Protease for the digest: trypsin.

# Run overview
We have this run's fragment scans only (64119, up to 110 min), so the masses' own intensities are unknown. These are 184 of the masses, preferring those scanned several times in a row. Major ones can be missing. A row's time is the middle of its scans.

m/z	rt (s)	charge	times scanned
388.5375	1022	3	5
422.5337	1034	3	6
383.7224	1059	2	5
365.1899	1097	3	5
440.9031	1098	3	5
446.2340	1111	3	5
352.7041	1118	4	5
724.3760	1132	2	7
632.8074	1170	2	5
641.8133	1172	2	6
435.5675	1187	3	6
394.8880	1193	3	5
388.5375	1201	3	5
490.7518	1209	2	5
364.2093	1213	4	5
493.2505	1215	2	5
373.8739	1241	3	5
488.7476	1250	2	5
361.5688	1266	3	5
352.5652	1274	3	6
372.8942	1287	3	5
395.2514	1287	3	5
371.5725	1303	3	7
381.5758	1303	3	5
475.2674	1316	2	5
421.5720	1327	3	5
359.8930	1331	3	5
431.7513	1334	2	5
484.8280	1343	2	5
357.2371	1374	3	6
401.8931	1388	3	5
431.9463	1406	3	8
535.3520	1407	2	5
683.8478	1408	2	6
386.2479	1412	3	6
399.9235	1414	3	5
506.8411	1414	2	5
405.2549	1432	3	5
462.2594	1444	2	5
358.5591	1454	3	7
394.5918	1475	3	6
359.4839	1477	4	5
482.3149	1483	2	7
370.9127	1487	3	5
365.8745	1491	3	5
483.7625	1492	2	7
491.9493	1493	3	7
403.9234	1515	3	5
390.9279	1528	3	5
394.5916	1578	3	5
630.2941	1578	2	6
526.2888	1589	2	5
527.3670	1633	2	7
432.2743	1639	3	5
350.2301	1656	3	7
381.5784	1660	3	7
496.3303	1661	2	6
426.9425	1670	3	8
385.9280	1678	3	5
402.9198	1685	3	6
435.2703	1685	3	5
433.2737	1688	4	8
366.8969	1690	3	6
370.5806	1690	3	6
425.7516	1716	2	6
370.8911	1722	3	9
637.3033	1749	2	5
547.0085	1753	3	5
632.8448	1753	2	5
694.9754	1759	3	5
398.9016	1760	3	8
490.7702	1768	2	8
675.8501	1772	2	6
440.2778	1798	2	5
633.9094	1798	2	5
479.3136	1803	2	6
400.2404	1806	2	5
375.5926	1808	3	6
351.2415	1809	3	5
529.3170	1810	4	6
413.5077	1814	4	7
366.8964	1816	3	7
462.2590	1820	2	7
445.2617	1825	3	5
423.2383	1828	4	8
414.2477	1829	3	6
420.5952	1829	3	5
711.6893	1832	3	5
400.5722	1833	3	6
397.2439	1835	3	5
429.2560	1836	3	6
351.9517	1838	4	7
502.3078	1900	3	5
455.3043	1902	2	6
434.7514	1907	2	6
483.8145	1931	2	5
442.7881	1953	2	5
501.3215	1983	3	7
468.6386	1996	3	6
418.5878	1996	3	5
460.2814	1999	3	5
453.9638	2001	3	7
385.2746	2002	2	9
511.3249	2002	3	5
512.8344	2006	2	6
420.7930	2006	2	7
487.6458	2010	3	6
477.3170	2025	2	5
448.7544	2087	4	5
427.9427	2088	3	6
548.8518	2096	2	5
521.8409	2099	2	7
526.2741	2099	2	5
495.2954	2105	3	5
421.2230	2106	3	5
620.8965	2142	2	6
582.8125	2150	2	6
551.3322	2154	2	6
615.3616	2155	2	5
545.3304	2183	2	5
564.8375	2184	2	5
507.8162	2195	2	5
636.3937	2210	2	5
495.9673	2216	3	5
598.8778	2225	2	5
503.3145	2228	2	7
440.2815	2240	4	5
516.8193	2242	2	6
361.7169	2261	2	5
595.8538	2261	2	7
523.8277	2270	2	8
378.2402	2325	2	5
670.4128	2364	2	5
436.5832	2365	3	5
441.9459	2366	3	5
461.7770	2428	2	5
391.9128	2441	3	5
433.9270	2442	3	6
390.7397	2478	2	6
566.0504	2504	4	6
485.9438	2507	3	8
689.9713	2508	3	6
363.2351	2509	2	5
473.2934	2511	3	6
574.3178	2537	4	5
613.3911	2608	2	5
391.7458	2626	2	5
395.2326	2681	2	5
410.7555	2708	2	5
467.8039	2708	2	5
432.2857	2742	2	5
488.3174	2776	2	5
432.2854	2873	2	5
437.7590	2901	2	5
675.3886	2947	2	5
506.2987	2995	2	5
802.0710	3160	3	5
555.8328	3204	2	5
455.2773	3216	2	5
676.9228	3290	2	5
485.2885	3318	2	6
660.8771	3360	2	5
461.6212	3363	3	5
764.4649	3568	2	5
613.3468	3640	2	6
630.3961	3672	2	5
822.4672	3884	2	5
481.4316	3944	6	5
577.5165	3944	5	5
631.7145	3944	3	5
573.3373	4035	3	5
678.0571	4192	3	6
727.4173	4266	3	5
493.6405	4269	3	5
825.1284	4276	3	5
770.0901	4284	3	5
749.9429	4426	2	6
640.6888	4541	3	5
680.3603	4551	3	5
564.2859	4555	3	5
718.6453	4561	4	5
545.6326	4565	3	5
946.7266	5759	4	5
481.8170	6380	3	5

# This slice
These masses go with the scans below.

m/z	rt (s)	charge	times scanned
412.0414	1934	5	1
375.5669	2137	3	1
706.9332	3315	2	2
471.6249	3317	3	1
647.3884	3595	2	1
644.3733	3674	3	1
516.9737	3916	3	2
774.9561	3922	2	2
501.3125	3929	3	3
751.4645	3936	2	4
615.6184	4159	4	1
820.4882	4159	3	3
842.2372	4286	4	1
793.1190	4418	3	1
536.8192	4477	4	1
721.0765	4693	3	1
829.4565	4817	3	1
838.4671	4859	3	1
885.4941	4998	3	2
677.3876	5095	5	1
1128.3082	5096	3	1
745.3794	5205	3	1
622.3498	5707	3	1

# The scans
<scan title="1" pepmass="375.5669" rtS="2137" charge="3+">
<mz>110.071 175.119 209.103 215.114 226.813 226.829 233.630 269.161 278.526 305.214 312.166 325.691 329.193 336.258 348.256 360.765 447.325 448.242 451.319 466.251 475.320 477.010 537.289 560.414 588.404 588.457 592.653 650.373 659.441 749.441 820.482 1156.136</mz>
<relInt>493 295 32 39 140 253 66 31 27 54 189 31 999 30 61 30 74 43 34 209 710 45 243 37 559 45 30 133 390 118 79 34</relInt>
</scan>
Match: [+304.2071]-AVLAHPGR
Certainty: 0.99
Peak labels: 110.071 = imm(H) | 175.119 = y1 | 209.103 = AH internal | 215.114 = y2-NH3 | 233.630 = y4^2 | 305.214 = cleaved tag | 312.166 = y3-NH3 | 325.691 = y6^2 | 329.193 = y3 | 348.256 = a1 | 447.325 = a2 | 448.242 = y4-H2O | 466.251 = y4 | 475.320 = b2 | 537.289 = y5 | 560.414 = a3 | 588.404 = b3 | 650.373 = y6 | 659.441 = b4 | 749.441 = y7

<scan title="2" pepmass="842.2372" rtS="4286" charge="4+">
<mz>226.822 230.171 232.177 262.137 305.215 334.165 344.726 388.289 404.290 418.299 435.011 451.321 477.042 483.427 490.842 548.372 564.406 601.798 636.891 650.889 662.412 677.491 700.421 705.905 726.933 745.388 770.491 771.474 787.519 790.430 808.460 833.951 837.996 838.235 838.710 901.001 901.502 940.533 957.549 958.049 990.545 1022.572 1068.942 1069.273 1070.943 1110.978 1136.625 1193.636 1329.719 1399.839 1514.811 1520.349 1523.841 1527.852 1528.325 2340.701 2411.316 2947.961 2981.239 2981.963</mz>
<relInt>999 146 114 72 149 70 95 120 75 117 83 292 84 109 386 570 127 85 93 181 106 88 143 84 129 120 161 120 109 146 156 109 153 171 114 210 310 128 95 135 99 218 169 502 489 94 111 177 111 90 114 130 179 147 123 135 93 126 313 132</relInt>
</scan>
Match: [+304.2071]-LNRVPPVGYVSEGQLEIDDK[+304.2071]PK[+304.2071]
Certainty: 0.99
Peak labels: 305.215 = cleaved tag | 344.726 = b3^2 | 418.299 = b1 | 451.321 = y1 | 490.842 = y3^2 | 548.372 = y2 | 650.889 = b9^2 | 662.412 = y6^2 | 700.421 = b10^2 | 726.933 = y7^2 | 770.491 = b4-NH3 | 787.519 = b4 | 808.460 = b12^2 | 901.001 = b14^2 | 901.502 = b14^2 13C | 940.533 = y11^2 | 957.549 = b15^2 | 958.049 = b15^2 13C | 1193.636 = b19^2 | 1399.839 = b10

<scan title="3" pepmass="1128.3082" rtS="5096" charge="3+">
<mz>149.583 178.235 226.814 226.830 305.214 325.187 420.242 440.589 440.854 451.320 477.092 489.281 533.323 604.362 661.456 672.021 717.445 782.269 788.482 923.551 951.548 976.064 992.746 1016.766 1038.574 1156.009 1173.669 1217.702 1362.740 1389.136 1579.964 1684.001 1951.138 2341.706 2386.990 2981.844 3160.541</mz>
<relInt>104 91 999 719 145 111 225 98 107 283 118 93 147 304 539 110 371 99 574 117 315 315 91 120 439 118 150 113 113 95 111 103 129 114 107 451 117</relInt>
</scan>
Match: [+304.2071]-DLALAYSPGVAAPC[+57.0215]LEIEK[+304.2071]DPLK[+304.2071]
Certainty: 0.99
Peak labels: 305.214 = cleaved tag | 325.187 = PGVA internal | 420.242 = b1 | 451.320 = y1 | 533.323 = b2 | 604.362 = b3 | 661.456 = y3 | 717.445 = b4 | 788.482 = b5 | 923.551 = a6 | 951.548 = b6 | 1038.574 = b7 | 1362.740 = b11 | 1579.964 = y8

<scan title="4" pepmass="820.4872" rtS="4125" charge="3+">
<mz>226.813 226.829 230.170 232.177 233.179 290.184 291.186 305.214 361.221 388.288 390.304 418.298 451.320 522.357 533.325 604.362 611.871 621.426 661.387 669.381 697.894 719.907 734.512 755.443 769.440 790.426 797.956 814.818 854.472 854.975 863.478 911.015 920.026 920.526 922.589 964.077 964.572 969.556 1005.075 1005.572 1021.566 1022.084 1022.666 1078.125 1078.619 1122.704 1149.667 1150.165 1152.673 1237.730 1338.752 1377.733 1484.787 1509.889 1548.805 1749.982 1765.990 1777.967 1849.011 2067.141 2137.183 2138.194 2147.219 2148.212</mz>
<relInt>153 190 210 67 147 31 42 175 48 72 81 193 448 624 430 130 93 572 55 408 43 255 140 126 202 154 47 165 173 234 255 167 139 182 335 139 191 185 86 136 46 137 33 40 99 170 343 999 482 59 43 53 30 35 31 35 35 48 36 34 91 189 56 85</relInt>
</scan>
Match: [+304.2071]-LDAGEK[+304.2071]DTVTSIVAK[+304.2071]
Certainty: 0.99
Peak labels: 305.214 = cleaved tag | 390.304 = a1 | 418.298 = b1 | 451.320 = y1 | 522.357 = y2 | 533.325 = b2 | 604.362 = b3 | 611.871 = b6^2 | 621.426 = y3 | 661.387 = b4 | 669.381 = b7^2 | 719.907 = b8^2 | 734.512 = y4 | 769.440 = b9^2 | 790.426 = b5 | 814.818 = precursor-NH3^3 | 854.472 = b11-H2O^2 | 854.975 = b11-H2O^2 13C | 863.478 = b11^2 | 911.015 = b12-H2O^2 | 920.026 = b12^2 | 920.526 = b12^2 13C | 922.589 = y6 | 964.077 = y13^2 | 964.572 = y13^2 13C | 969.556 = b13^2 | 1005.075 = b14^2 | 1005.572 = b14^2 13C | 1122.704 = y8 | 1237.730 = y9

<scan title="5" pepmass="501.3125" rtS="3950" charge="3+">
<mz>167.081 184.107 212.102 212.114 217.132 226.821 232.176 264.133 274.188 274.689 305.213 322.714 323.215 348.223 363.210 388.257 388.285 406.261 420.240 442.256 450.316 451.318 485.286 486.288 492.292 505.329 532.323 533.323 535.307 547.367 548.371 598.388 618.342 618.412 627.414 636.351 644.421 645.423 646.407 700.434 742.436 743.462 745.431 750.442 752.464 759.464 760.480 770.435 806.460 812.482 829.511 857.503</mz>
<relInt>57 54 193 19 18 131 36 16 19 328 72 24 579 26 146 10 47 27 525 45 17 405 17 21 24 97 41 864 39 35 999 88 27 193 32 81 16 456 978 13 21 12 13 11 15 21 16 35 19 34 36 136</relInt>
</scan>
Match: [+304.2071]-DLLPNPPK[+304.2071]
Certainty: 0.99
Peak labels: 184.107 = PN-CO internal | 212.102 = PN internal | 274.689 = y2^2 | 305.213 = cleaved tag | 323.215 = y3^2 | 420.240 = b1 | 451.318 = y1 | 505.329 = a2 | 533.323 = b2 | 548.371 = y2 | 618.412 = a3 | 627.414 = y3-H2O | 645.423 = y3 | 646.407 = b3 | 742.436 = y4-NH3 | 743.462 = b4 | 759.464 = y4 | 829.511 = a5 | 857.503 = b5

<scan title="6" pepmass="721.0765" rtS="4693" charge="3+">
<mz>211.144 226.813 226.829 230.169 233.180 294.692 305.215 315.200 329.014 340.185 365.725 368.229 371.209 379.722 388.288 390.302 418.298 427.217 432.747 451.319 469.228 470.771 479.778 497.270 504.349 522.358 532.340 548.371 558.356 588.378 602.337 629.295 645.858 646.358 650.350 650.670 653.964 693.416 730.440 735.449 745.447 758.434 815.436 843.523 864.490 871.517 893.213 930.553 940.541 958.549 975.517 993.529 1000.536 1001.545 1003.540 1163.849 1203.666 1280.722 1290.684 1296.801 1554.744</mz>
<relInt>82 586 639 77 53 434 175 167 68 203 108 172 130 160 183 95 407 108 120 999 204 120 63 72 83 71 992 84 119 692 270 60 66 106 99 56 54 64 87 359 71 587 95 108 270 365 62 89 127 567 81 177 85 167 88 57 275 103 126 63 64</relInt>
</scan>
Match: [+304.2071]-LNPELSPLEEFHK[+304.2071]
Certainty: 0.99
Peak labels: 211.144 = PL internal | 294.692 = y2^2 | 305.215 = cleaved tag | 340.185 = PEL internal | 368.229 = y3^2 | 390.302 = a1 | 418.298 = b1 | 427.217 = PELS internal | 432.747 = y4^2 | 451.319 = y1 | 469.228 = PLEE internal | 497.270 = y5^2 | 504.349 = a2 | 532.340 = b2 | 588.378 = y2 | 602.337 = y7^2 | 645.858 = y8^2 | 730.440 = a4 | 735.449 = y3 | 758.434 = b4 | 815.436 = y11^2 | 843.523 = a5 | 864.490 = y4 | 871.517 = b5 | 930.553 = a6 | 940.541 = b6-H2O | 958.549 = b6 | 975.517 = y5-H2O | 993.529 = y5 | 1203.666 = y7 | 1290.684 = y8

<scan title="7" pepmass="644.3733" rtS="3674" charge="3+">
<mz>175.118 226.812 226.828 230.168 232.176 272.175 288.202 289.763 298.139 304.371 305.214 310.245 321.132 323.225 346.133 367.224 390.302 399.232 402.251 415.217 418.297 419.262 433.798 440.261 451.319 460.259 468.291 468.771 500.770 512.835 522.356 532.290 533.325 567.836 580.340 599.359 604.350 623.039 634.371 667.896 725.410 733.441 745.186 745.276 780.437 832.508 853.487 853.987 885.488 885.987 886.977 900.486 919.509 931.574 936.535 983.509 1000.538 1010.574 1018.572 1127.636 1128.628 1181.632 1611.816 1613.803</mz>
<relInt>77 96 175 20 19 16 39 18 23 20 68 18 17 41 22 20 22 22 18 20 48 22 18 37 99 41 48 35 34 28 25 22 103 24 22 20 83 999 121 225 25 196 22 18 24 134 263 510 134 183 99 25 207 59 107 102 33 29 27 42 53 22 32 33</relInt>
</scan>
Match: [+304.2071]-LDTVVVPTNRPM[+15.9949]IR
Certainty: 0.99
Peak labels: 175.118 = y1 | 288.202 = y2 | 305.214 = cleaved tag | 390.302 = a1 | 415.217 = DTVV internal | 418.297 = b1 | 468.291 = y4-CH4SO | 468.771 = y8-CH4SO^2 | 500.770 = y8^2 | 532.290 = y4 | 533.325 = b2 | 623.039 = precursor-CH4SO^3 | 634.371 = b3 | 733.441 = b4 | 832.508 = b5 | 931.574 = b6 | 936.535 = y8-CH4SO | 983.509 = y8-NH3 | 1000.538 = y8

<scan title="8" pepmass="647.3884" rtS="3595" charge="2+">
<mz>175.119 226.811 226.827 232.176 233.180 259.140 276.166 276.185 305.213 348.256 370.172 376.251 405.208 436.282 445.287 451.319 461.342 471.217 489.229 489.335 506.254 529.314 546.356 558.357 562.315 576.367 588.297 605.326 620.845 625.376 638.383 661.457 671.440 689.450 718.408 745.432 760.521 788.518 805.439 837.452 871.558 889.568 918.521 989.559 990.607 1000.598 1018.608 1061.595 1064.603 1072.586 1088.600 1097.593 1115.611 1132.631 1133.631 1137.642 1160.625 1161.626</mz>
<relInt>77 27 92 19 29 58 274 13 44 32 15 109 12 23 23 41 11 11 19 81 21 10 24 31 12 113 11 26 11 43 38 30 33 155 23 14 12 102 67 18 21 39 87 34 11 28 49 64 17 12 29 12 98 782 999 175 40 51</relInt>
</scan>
Match: [+304.2071]-AISIVTETR
Certainty: 0.99
Peak labels: 175.119 = y1 | 259.140 = y2-NH3 | 276.166 = y2 | 305.213 = cleaved tag | 348.256 = a1 | 376.251 = b1 | 405.208 = y3 | 461.342 = a2 | 489.229 = y4-NH3 | 489.335 = b2 | 506.254 = y4 | 558.357 = b3-H2O | 576.367 = b3 | 588.297 = y5-NH3 | 605.326 = y5 | 638.383 = precursor-H2O^2 | 661.457 = a4 | 671.440 = b4-H2O | 689.450 = b4 | 718.408 = y6 | 760.521 = a5 | 788.518 = b5 | 805.439 = y7 | 871.558 = b6-H2O | 889.568 = b6 | 918.521 = y8 | 1000.598 = b7-H2O | 1018.608 = b7

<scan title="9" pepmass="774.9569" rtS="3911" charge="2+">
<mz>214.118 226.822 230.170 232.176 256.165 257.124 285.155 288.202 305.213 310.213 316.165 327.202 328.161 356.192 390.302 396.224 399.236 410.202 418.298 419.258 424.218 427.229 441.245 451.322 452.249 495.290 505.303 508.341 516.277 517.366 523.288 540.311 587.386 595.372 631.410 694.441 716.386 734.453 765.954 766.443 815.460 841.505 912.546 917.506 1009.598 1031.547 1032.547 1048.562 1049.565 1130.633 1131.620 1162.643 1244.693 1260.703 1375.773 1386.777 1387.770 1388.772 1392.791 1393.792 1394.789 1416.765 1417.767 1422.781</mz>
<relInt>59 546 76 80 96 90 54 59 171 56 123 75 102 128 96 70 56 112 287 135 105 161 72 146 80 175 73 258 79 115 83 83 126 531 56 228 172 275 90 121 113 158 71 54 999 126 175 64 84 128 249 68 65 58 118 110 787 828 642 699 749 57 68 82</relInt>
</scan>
Match: IAAANVPAFVSGK[+304.2071]
Certainty: 0.99
Peak labels: 214.118 = AAA internal | 256.165 = b3 | 257.124 = AAN internal | 285.155 = ANV internal | 305.213 = cleaved tag | 316.165 = PAF internal | 327.202 = b4 | 328.161 = AAAN internal | 356.192 = AANV internal | 424.218 = b5-NH3 | 441.245 = b5 | 451.322 = y1 | 505.303 = y7^2 | 508.341 = y2 | 523.288 = b6-NH3 | 540.311 = b6 | 595.372 = y3 | 694.441 = y4 | 765.954 = precursor-H2O^2 | 766.443 = precursor-NH3^2 | 841.505 = y5 | 912.546 = y6 | 1009.598 = y7

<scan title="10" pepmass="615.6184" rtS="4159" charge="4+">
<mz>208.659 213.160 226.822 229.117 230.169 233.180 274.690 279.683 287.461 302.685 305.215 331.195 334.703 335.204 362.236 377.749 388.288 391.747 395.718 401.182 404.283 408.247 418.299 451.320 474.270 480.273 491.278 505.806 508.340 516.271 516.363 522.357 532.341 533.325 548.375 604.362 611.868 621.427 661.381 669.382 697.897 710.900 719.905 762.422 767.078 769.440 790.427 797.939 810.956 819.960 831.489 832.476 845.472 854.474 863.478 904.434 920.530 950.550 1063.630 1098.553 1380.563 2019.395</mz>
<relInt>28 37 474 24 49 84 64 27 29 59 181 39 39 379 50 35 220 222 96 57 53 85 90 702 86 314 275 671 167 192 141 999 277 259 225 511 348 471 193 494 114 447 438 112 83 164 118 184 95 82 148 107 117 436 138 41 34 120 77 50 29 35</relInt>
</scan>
Same neutral mass as scan 4, in a different charge state. The peaks in common include that scan's b6^2, b7^2, b8^2, b9^2, b11^2, y1, y2 and y3.
Match: [+304.2071]-LDAGEK[+304.2071]DTVTSIVAK[+304.2071]
Certainty: 0.99
Peak labels: 213.160 = IV internal | 305.215 = cleaved tag | 418.299 = b1 | 451.320 = y1 | 522.357 = y2 | 533.325 = b2 | 604.362 = b3 | 611.868 = b6^2 | 621.427 = y3 | 661.381 = b4 | 669.382 = b7^2 | 710.900 = b8-H2O^2 | 719.905 = b8^2 | 769.440 = b9^2 | 790.427 = b5 | 810.956 = b10-H2O^2 | 819.960 = b10^2 | 854.474 = b11-H2O^2 | 863.478 = b11^2

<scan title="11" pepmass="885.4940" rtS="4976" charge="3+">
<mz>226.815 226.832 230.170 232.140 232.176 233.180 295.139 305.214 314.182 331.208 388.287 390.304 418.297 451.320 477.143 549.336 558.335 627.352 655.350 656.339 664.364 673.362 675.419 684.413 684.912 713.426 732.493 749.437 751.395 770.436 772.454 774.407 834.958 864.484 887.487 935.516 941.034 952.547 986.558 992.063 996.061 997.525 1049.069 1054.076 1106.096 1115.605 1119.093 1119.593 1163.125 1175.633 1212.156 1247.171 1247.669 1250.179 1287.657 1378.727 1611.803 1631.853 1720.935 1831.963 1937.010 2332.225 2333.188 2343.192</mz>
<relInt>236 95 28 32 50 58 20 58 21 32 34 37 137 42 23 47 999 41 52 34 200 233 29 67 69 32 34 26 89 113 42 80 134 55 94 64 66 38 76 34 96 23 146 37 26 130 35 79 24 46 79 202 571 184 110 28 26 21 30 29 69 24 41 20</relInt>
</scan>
Match: no peptide assigned

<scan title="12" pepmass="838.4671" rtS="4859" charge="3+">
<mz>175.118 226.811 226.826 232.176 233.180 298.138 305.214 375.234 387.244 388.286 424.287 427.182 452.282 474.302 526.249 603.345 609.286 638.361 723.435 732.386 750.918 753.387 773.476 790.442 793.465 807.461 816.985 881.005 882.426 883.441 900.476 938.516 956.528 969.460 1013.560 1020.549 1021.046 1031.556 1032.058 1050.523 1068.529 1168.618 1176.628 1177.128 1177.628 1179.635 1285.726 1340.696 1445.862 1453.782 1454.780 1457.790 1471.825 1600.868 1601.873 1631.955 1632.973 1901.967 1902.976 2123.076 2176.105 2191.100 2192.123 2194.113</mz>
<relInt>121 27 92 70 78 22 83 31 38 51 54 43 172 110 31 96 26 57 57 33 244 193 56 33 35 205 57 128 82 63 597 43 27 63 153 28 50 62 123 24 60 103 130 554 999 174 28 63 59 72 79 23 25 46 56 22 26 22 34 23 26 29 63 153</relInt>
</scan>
Match: [+304.2071]-FWDESVK[+304.2071]IPAEEVTVR
Certainty: 0.99
Peak labels: 175.118 = y1 | 298.138 = PAE internal | 305.214 = cleaved tag | 375.234 = y3 | 424.287 = a1 | 427.182 = PAEE internal | 452.282 = b1 | 474.302 = y4 | 526.249 = PAEEV internal | 603.345 = y5 | 638.361 = b2 | 723.435 = y10^2 | 732.386 = y6 | 750.918 = b7^2 | 753.387 = b3 | 807.461 = b8^2 | 881.005 = y13^2 | 882.426 = b4 | 900.476 = y8 | 938.516 = y14^2 | 969.460 = b5 | 1013.560 = y9 | 1020.549 = b12^2 | 1021.046 = b12^2 13C | 1031.556 = y15^2 | 1032.058 = y15^2 13C | 1050.523 = b6-H2O | 1068.529 = b6 | 1445.862 = y10 | 1631.955 = y12

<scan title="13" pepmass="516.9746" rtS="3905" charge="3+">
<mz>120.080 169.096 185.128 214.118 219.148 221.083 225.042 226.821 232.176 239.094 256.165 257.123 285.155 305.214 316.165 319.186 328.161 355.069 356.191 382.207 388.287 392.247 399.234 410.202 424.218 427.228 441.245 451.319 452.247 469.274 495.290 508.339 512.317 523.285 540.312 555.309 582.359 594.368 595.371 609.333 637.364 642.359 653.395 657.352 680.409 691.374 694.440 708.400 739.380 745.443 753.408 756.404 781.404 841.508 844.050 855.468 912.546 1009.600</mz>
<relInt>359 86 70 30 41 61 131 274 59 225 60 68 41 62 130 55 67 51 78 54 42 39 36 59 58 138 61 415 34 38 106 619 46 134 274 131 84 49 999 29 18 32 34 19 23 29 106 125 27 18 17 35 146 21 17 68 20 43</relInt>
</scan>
Same neutral mass as scan 9, at another charge and at about the same time. The peaks in common include that scan's b6, y1, y2, y3, y4, y5, y6 and y7.
Match: IAAANVPAFVSGK[+304.2071]
Certainty: 0.99
Peak labels: 120.080 = imm(F) | 169.096 = PA internal | 185.128 = b2 | 214.118 = NV internal | 256.165 = b3 | 257.123 = AAN internal | 285.155 = ANV internal | 305.214 = cleaved tag | 316.165 = PAF internal | 328.161 = AAAN internal | 356.191 = AANV internal | 382.207 = ANVP internal | 424.218 = b5-NH3 | 441.245 = b5 | 451.319 = y1 | 508.339 = y2 | 512.317 = a6 | 523.285 = b6-NH3 | 540.312 = b6 | 595.371 = y3 | 637.364 = b7 | 680.409 = a8 | 691.374 = b8-NH3 | 694.440 = y4 | 708.400 = b8 | 841.508 = y5 | 855.468 = b9 | 912.546 = y6 | 1009.600 = y7

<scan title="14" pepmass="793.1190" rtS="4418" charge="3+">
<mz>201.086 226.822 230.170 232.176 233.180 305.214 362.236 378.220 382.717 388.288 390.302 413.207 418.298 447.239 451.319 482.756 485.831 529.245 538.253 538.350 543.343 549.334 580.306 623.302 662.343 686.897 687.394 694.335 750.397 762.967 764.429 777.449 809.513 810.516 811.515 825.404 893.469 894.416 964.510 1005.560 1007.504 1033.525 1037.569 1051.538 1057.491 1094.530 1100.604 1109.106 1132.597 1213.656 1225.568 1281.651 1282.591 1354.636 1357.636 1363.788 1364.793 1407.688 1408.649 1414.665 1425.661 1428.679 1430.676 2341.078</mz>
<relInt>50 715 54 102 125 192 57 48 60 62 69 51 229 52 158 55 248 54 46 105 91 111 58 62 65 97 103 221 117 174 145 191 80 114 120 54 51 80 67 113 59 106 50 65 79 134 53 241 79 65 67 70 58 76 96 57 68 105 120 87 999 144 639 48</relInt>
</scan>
Match: [+304.2071]-IMIDLDGTEN[+0.9840]K[+304.2071]SK[+304.2071]
Certainty: 0.99
Peak labels: 305.214 = cleaved tag | 390.302 = a1 | 418.298 = b1 | 451.319 = y1 | 485.831 = y3^2 | 538.350 = y2 | 543.343 = y4^2 | 549.334 = b2 | 686.897 = y7^2 | 687.394 = y7^2 13C | 777.449 = b4 | 1005.560 = b6 | 1407.688 = b10

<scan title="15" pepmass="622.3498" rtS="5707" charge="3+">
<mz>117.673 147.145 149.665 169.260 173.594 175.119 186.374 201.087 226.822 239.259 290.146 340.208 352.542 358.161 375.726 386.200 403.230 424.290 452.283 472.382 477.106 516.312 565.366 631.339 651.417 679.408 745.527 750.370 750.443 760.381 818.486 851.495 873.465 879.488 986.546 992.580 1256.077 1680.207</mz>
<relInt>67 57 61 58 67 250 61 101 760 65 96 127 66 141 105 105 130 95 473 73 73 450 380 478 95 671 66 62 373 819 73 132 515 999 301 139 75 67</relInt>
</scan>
Match: [+304.2071]-FLNAEIIEDILDR
Certainty: 0.99
Peak labels: 175.119 = y1 | 201.087 = AE internal | 290.146 = y2 | 358.161 = IED internal | 386.200 = y3-NH3 | 403.230 = y3 | 424.290 = a1 | 452.283 = b1 | 516.312 = y4 | 565.366 = b2 | 631.339 = y5 | 651.417 = a3 | 679.408 = b3 | 750.443 = b4 | 760.381 = y6 | 851.495 = a5 | 873.465 = y7 | 879.488 = b5 | 986.546 = y8 | 992.580 = b6

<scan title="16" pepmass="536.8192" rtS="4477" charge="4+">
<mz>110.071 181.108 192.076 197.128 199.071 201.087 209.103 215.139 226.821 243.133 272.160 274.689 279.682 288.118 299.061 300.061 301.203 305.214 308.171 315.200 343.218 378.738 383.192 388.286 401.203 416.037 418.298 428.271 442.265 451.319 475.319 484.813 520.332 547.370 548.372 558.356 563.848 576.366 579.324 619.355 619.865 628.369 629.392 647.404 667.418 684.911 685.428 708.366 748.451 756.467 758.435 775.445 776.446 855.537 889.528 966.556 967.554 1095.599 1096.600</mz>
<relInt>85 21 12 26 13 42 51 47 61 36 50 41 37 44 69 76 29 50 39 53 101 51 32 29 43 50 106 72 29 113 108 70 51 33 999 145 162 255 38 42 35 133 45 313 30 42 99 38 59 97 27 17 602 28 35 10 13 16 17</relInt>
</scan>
Match: [+304.2071]-LGTAEIESALVAHPK[+304.2071]
Certainty: 0.99
Peak labels: 110.071 = imm(H) | 181.108 = AH-CO internal | 201.087 = AE internal | 209.103 = AH internal | 215.139 = EI-CO internal | 243.133 = EI internal | 272.160 = SAL internal | 274.689 = y2^2 | 288.118 = ESA internal | 305.214 = cleaved tag | 308.171 = VAH internal | 343.218 = y3^2 | 378.738 = y4^2 | 401.203 = IESA internal | 418.298 = b1 | 428.271 = y5^2 | 451.319 = y1 | 475.319 = b2 | 484.813 = y6^2 | 520.332 = y7^2 | 548.372 = y2 | 558.356 = b3-H2O | 563.848 = y8^2 | 576.366 = b3 | 628.369 = y9^2 | 629.392 = b4-H2O | 647.404 = b4 | 667.418 = y3-H2O | 684.911 = y10^2 | 685.428 = y3 | 748.451 = a5 | 756.467 = y4 | 758.435 = b5-H2O | 776.446 = b5 | 855.537 = y5 | 889.528 = b6

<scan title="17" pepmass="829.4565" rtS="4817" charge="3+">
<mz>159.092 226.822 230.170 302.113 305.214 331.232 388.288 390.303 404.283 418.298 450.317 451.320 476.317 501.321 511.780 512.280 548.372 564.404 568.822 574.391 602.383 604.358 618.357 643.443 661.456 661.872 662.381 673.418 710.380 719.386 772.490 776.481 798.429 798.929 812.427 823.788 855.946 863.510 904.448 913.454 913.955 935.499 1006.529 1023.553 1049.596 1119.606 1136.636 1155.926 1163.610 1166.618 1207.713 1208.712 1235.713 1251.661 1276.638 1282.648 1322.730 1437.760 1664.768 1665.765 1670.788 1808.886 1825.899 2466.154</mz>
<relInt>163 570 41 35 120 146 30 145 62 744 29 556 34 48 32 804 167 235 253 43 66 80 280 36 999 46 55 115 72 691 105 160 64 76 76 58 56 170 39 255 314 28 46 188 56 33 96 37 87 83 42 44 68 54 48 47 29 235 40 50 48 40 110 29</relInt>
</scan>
Match: [+304.2071]-RLYGNDLVSDWSDPLK[+304.2071]
Certainty: 0.99
Peak labels: 159.092 = imm(W) | 302.113 = DW internal | 305.214 = cleaved tag | 331.232 = y3^2 | 451.320 = y1 | 512.280 = b6^2 | 564.404 = y2 | 568.822 = b7^2 | 618.357 = b8^2 | 643.443 = y3-H2O | 661.456 = y3 | 661.872 = b9^2 | 710.380 = b10-H2O^2 | 719.386 = b10^2 | 776.481 = y4 | 812.427 = b11^2 | 855.946 = b12^2 | 863.510 = y5 | 904.448 = b13-H2O^2 | 913.454 = b13^2 | 913.955 = b13^2 13C | 1006.529 = b6-NH3 | 1023.553 = b6 | 1049.596 = y6 | 1119.606 = b7-NH3 | 1136.636 = b7 | 1207.713 = a8 | 1208.712 = a8 13C | 1235.713 = b8 | 1251.661 = y8 | 1322.730 = b9 | 1437.760 = b10 | 1808.886 = b13-NH3 | 1825.899 = b13

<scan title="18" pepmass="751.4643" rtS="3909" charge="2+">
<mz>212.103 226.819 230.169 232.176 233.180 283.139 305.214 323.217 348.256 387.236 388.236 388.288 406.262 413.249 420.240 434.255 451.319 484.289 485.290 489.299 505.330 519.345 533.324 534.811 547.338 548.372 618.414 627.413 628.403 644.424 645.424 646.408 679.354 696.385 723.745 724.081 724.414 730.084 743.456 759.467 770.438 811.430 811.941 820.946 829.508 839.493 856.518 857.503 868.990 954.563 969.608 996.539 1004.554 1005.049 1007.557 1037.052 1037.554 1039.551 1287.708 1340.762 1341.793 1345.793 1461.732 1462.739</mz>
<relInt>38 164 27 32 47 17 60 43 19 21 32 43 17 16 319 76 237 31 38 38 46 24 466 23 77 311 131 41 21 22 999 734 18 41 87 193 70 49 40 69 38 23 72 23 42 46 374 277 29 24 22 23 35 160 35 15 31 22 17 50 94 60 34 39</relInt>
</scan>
Same neutral mass as scan 5, at another charge. The peaks in common include that scan's b2, b3, b4, b5, y1, y2, y3 and y4.
Match: [+304.2071]-DLLPNPPK[+304.2071]
Certainty: 0.99
Peak labels: 212.103 = PN internal | 305.214 = cleaved tag | 420.240 = b1 | 451.319 = y1 | 505.330 = a2 | 533.324 = b2 | 548.372 = y2 | 618.414 = a3 | 627.413 = y3-H2O | 628.403 = b3-H2O | 645.424 = y3 | 646.408 = b3 | 743.456 = b4 | 759.467 = y4 | 829.508 = a5 | 839.493 = b5-H2O | 856.518 = y5 | 857.503 = b5 | 954.563 = b6 | 969.608 = y6

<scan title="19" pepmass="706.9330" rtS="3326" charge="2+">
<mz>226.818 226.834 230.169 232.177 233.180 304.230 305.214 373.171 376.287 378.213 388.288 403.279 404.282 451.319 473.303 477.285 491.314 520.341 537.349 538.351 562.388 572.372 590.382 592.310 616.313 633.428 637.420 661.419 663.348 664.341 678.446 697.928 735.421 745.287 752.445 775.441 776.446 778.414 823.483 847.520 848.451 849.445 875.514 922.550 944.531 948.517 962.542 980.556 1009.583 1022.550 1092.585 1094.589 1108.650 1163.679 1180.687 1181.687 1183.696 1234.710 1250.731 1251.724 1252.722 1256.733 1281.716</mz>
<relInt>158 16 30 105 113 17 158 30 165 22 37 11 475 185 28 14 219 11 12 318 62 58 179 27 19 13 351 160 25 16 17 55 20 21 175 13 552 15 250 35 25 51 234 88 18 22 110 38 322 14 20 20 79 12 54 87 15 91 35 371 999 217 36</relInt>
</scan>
Match: [+304.2071]-VSVADVSK[+304.2071]
Certainty: 0.99
Peak labels: 305.214 = cleaved tag | 373.171 = SVAD internal | 376.287 = a1 | 404.282 = b1 | 451.319 = y1 | 473.303 = b2-H2O | 491.314 = b2 | 520.341 = y2-H2O | 538.351 = y2 | 562.388 = a3 | 572.372 = b3-H2O | 590.382 = b3 | 633.428 = a4 | 637.420 = y3 | 661.419 = b4 | 697.928 = precursor-H2O^2 | 735.421 = y4-NH3 | 752.445 = y4 | 776.446 = b5 | 823.483 = y5 | 847.520 = a6 | 875.514 = b6 | 922.550 = y6 | 944.531 = b7-H2O | 962.542 = b7 | 1009.583 = y7

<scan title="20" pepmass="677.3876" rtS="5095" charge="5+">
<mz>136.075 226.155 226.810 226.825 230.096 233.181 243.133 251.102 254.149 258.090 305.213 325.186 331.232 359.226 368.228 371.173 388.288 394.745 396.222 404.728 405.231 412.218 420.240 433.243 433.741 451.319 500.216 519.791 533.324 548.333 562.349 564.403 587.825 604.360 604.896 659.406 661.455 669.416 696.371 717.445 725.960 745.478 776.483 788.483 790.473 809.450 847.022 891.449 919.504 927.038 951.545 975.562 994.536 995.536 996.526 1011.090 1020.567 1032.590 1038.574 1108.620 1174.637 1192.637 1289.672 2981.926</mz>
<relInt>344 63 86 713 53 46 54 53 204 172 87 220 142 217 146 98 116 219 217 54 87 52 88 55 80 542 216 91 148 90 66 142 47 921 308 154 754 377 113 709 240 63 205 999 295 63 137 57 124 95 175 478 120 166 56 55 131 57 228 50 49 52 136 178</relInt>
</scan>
The same neutral mass as scan 3, at another charge and at about the same time. Recurring here: scan 3's b2, b3, b4, b5, b6, b7, y1 and y3.
Match: [+304.2071]-DLALAYSPGVAAPC[+57.0215]LEIEK[+304.2071]DPLK[+304.2071]
Certainty: 0.99
Peak labels: 136.075 = imm(Y) | 230.096 = PC[+57.0215]-CO internal | 243.133 = LE internal | 251.102 = YS internal | 254.149 = PGV internal | 258.090 = PC[+57.0215] internal | 305.213 = cleaved tag | 325.186 = PGVA internal | 331.232 = y3^2 | 371.173 = PC[+57.0215]L internal | 396.222 = PGVAA internal | 420.240 = b1 | 451.319 = y1 | 500.216 = PC[+57.0215]LE internal | 533.324 = b2 | 548.333 = K[+304.2071]D internal | 562.349 = EK[+304.2071] internal | 564.403 = y2 | 604.360 = b3 | 604.896 = y5^2 | 661.455 = y3 | 669.416 = y6^2 | 717.445 = b4 | 725.960 = y7^2 | 776.483 = y4 | 788.483 = b5 | 790.473 = y8^2 | 847.022 = y9^2 | 927.038 = y10^2 | 951.545 = b6 | 975.562 = y11^2 | 1011.090 = y12^2 | 1020.567 = b7-H2O | 1038.574 = b7 | 1174.637 = b9-H2O

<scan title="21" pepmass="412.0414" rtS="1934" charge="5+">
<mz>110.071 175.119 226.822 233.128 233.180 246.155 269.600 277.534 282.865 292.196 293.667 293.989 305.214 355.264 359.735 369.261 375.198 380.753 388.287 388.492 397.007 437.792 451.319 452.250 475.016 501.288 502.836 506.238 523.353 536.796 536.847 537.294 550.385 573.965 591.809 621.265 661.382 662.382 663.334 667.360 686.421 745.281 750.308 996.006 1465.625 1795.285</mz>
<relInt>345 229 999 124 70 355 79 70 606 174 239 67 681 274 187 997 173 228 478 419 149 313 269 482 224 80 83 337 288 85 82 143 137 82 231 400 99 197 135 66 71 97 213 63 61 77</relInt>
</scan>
Match: [+304.2071]-K[+304.2071]HK[+304.2071]EDMEAR
Certainty: 0.99
Peak labels: 110.071 = imm(H) | 175.119 = y1 | 246.155 = y2 | 292.196 = b2^3 | 305.214 = cleaved tag | 369.261 = b1^2 | 375.198 = y3 | 437.792 = b2^2 | 506.238 = y4 | 591.809 = y7^2 | 621.265 = y5 | 750.308 = y6

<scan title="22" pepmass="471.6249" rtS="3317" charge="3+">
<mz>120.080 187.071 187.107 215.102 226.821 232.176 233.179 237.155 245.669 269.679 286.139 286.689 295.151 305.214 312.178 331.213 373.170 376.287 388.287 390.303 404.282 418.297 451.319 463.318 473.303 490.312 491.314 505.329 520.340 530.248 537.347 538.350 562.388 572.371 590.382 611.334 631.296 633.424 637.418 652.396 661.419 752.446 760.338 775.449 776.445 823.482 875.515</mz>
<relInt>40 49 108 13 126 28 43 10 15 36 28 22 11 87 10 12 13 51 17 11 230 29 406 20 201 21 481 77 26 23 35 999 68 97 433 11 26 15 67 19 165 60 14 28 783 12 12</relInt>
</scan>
The same neutral mass as scan 19, at another charge and at about the same time. Shared peaks include scan 19's b4, b5, b6, y1, y2, y3, y4 and y5.
Match: [+304.2071]-VSVADVSK[+304.2071]
Certainty: 0.99
Peak labels: 187.071 = AD internal | 187.107 = SV internal | 215.102 = DV internal | 269.679 = y2^2 | 286.139 = VAD internal | 305.214 = cleaved tag | 373.170 = SVAD internal | 376.287 = a1 | 404.282 = b1 | 451.319 = y1 | 463.318 = a2 | 473.303 = b2-H2O | 491.314 = b2 | 520.340 = y2-H2O | 538.350 = y2 | 562.388 = a3 | 572.371 = b3-H2O | 590.382 = b3 | 633.424 = a4 | 637.418 = y3 | 661.419 = b4 | 752.446 = y4 | 776.445 = b5 | 823.482 = y5 | 875.515 = b6
Further peaks fit a co-eluting peptide: [+304.2071]-LSFETSMHR [z=3] - 312.178 = y2 | 505.329 = b2 | 530.248 = y4 | 631.296 = y5 | 652.396 = b3 | 760.338 = y6

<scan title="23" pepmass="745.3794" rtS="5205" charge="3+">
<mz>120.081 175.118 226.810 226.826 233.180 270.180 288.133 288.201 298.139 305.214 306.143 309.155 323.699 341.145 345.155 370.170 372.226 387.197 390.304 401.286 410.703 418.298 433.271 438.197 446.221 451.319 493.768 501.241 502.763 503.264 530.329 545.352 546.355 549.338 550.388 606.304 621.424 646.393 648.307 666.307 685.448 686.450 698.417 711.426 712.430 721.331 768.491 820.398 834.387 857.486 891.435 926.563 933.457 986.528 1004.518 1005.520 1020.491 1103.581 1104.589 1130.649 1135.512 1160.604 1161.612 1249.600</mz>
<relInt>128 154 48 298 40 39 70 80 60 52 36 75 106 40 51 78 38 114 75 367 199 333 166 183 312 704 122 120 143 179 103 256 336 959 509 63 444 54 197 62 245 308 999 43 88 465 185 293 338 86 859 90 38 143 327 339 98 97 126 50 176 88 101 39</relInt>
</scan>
Match: [+304.2071]-IMPPNEIDSVWFNPDR
Certainty: 0.99
Peak labels: 120.081 = imm(F) | 175.118 = y1 | 305.214 = cleaved tag | 309.155 = PPN internal | 341.145 = PNE internal | 370.170 = y3-NH3 | 387.197 = y3 | 390.304 = a1 | 418.298 = b1 | 438.197 = PPNE internal | 501.241 = y4 | 549.338 = b2 | 646.393 = b3 | 648.307 = y5 | 666.307 = PPNEID internal | 834.387 = y6 | 857.486 = b5 | 933.457 = y7 | 986.528 = b6 | 1020.491 = y8 | 1135.512 = y9
Further peaks fit a co-eluting peptide: [+304.2071]-EGDDVALVGFGTFAVK[+304.2071] [z=3] - 451.319 = y1 | 550.388 = y2 | 606.304 = b3 | 621.424 = y3 | 721.331 = b4 | 768.491 = y4 | 820.398 = b5 | 891.435 = b6 | 926.563 = y6 | 1004.518 = b7 | 1103.581 = b8 | 1130.649 = y8 | 1160.604 = b9

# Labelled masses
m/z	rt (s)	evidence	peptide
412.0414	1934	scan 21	[+304.2071]-K[+304.2071]HK[+304.2071]EDMEAR
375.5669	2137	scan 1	[+304.2071]-AVLAHPGR
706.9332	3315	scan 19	[+304.2071]-VSVADVSK[+304.2071]
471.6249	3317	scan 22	[+304.2071]-VSVADVSK[+304.2071]
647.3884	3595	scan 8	[+304.2071]-AISIVTETR
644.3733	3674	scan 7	[+304.2071]-LDTVVVPTNRPM[+15.9949]IR
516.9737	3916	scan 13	IAAANVPAFVSGK[+304.2071]
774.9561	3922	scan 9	IAAANVPAFVSGK[+304.2071]
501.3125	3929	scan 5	[+304.2071]-DLLPNPPK[+304.2071]
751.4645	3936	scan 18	[+304.2071]-DLLPNPPK[+304.2071]
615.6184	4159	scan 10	[+304.2071]-LDAGEK[+304.2071]DTVTSIVAK[+304.2071]
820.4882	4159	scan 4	[+304.2071]-LDAGEK[+304.2071]DTVTSIVAK[+304.2071]
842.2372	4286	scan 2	[+304.2071]-LNRVPPVGYVSEGQLEIDDK[+304.2071]PK[+304.2071]
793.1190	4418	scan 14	[+304.2071]-IMIDLDGTEN[+0.9840]K[+304.2071]SK[+304.2071]
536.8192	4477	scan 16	[+304.2071]-LGTAEIESALVAHPK[+304.2071]
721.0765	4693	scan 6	[+304.2071]-LNPELSPLEEFHK[+304.2071]
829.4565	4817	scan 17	[+304.2071]-RLYGNDLVSDWSDPLK[+304.2071]
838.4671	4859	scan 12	[+304.2071]-FWDESVK[+304.2071]IPAEEVTVR
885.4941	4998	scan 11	unknown
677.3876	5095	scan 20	[+304.2071]-DLALAYSPGVAAPC[+57.0215]LEIEK[+304.2071]DPLK[+304.2071]
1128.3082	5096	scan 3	[+304.2071]-DLALAYSPGVAAPC[+57.0215]LEIEK[+304.2071]DPLK[+304.2071]
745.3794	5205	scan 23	[+304.2071]-IMPPNEIDSVWFNPDR
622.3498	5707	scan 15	[+304.2071]-FLNAEIIEDILDR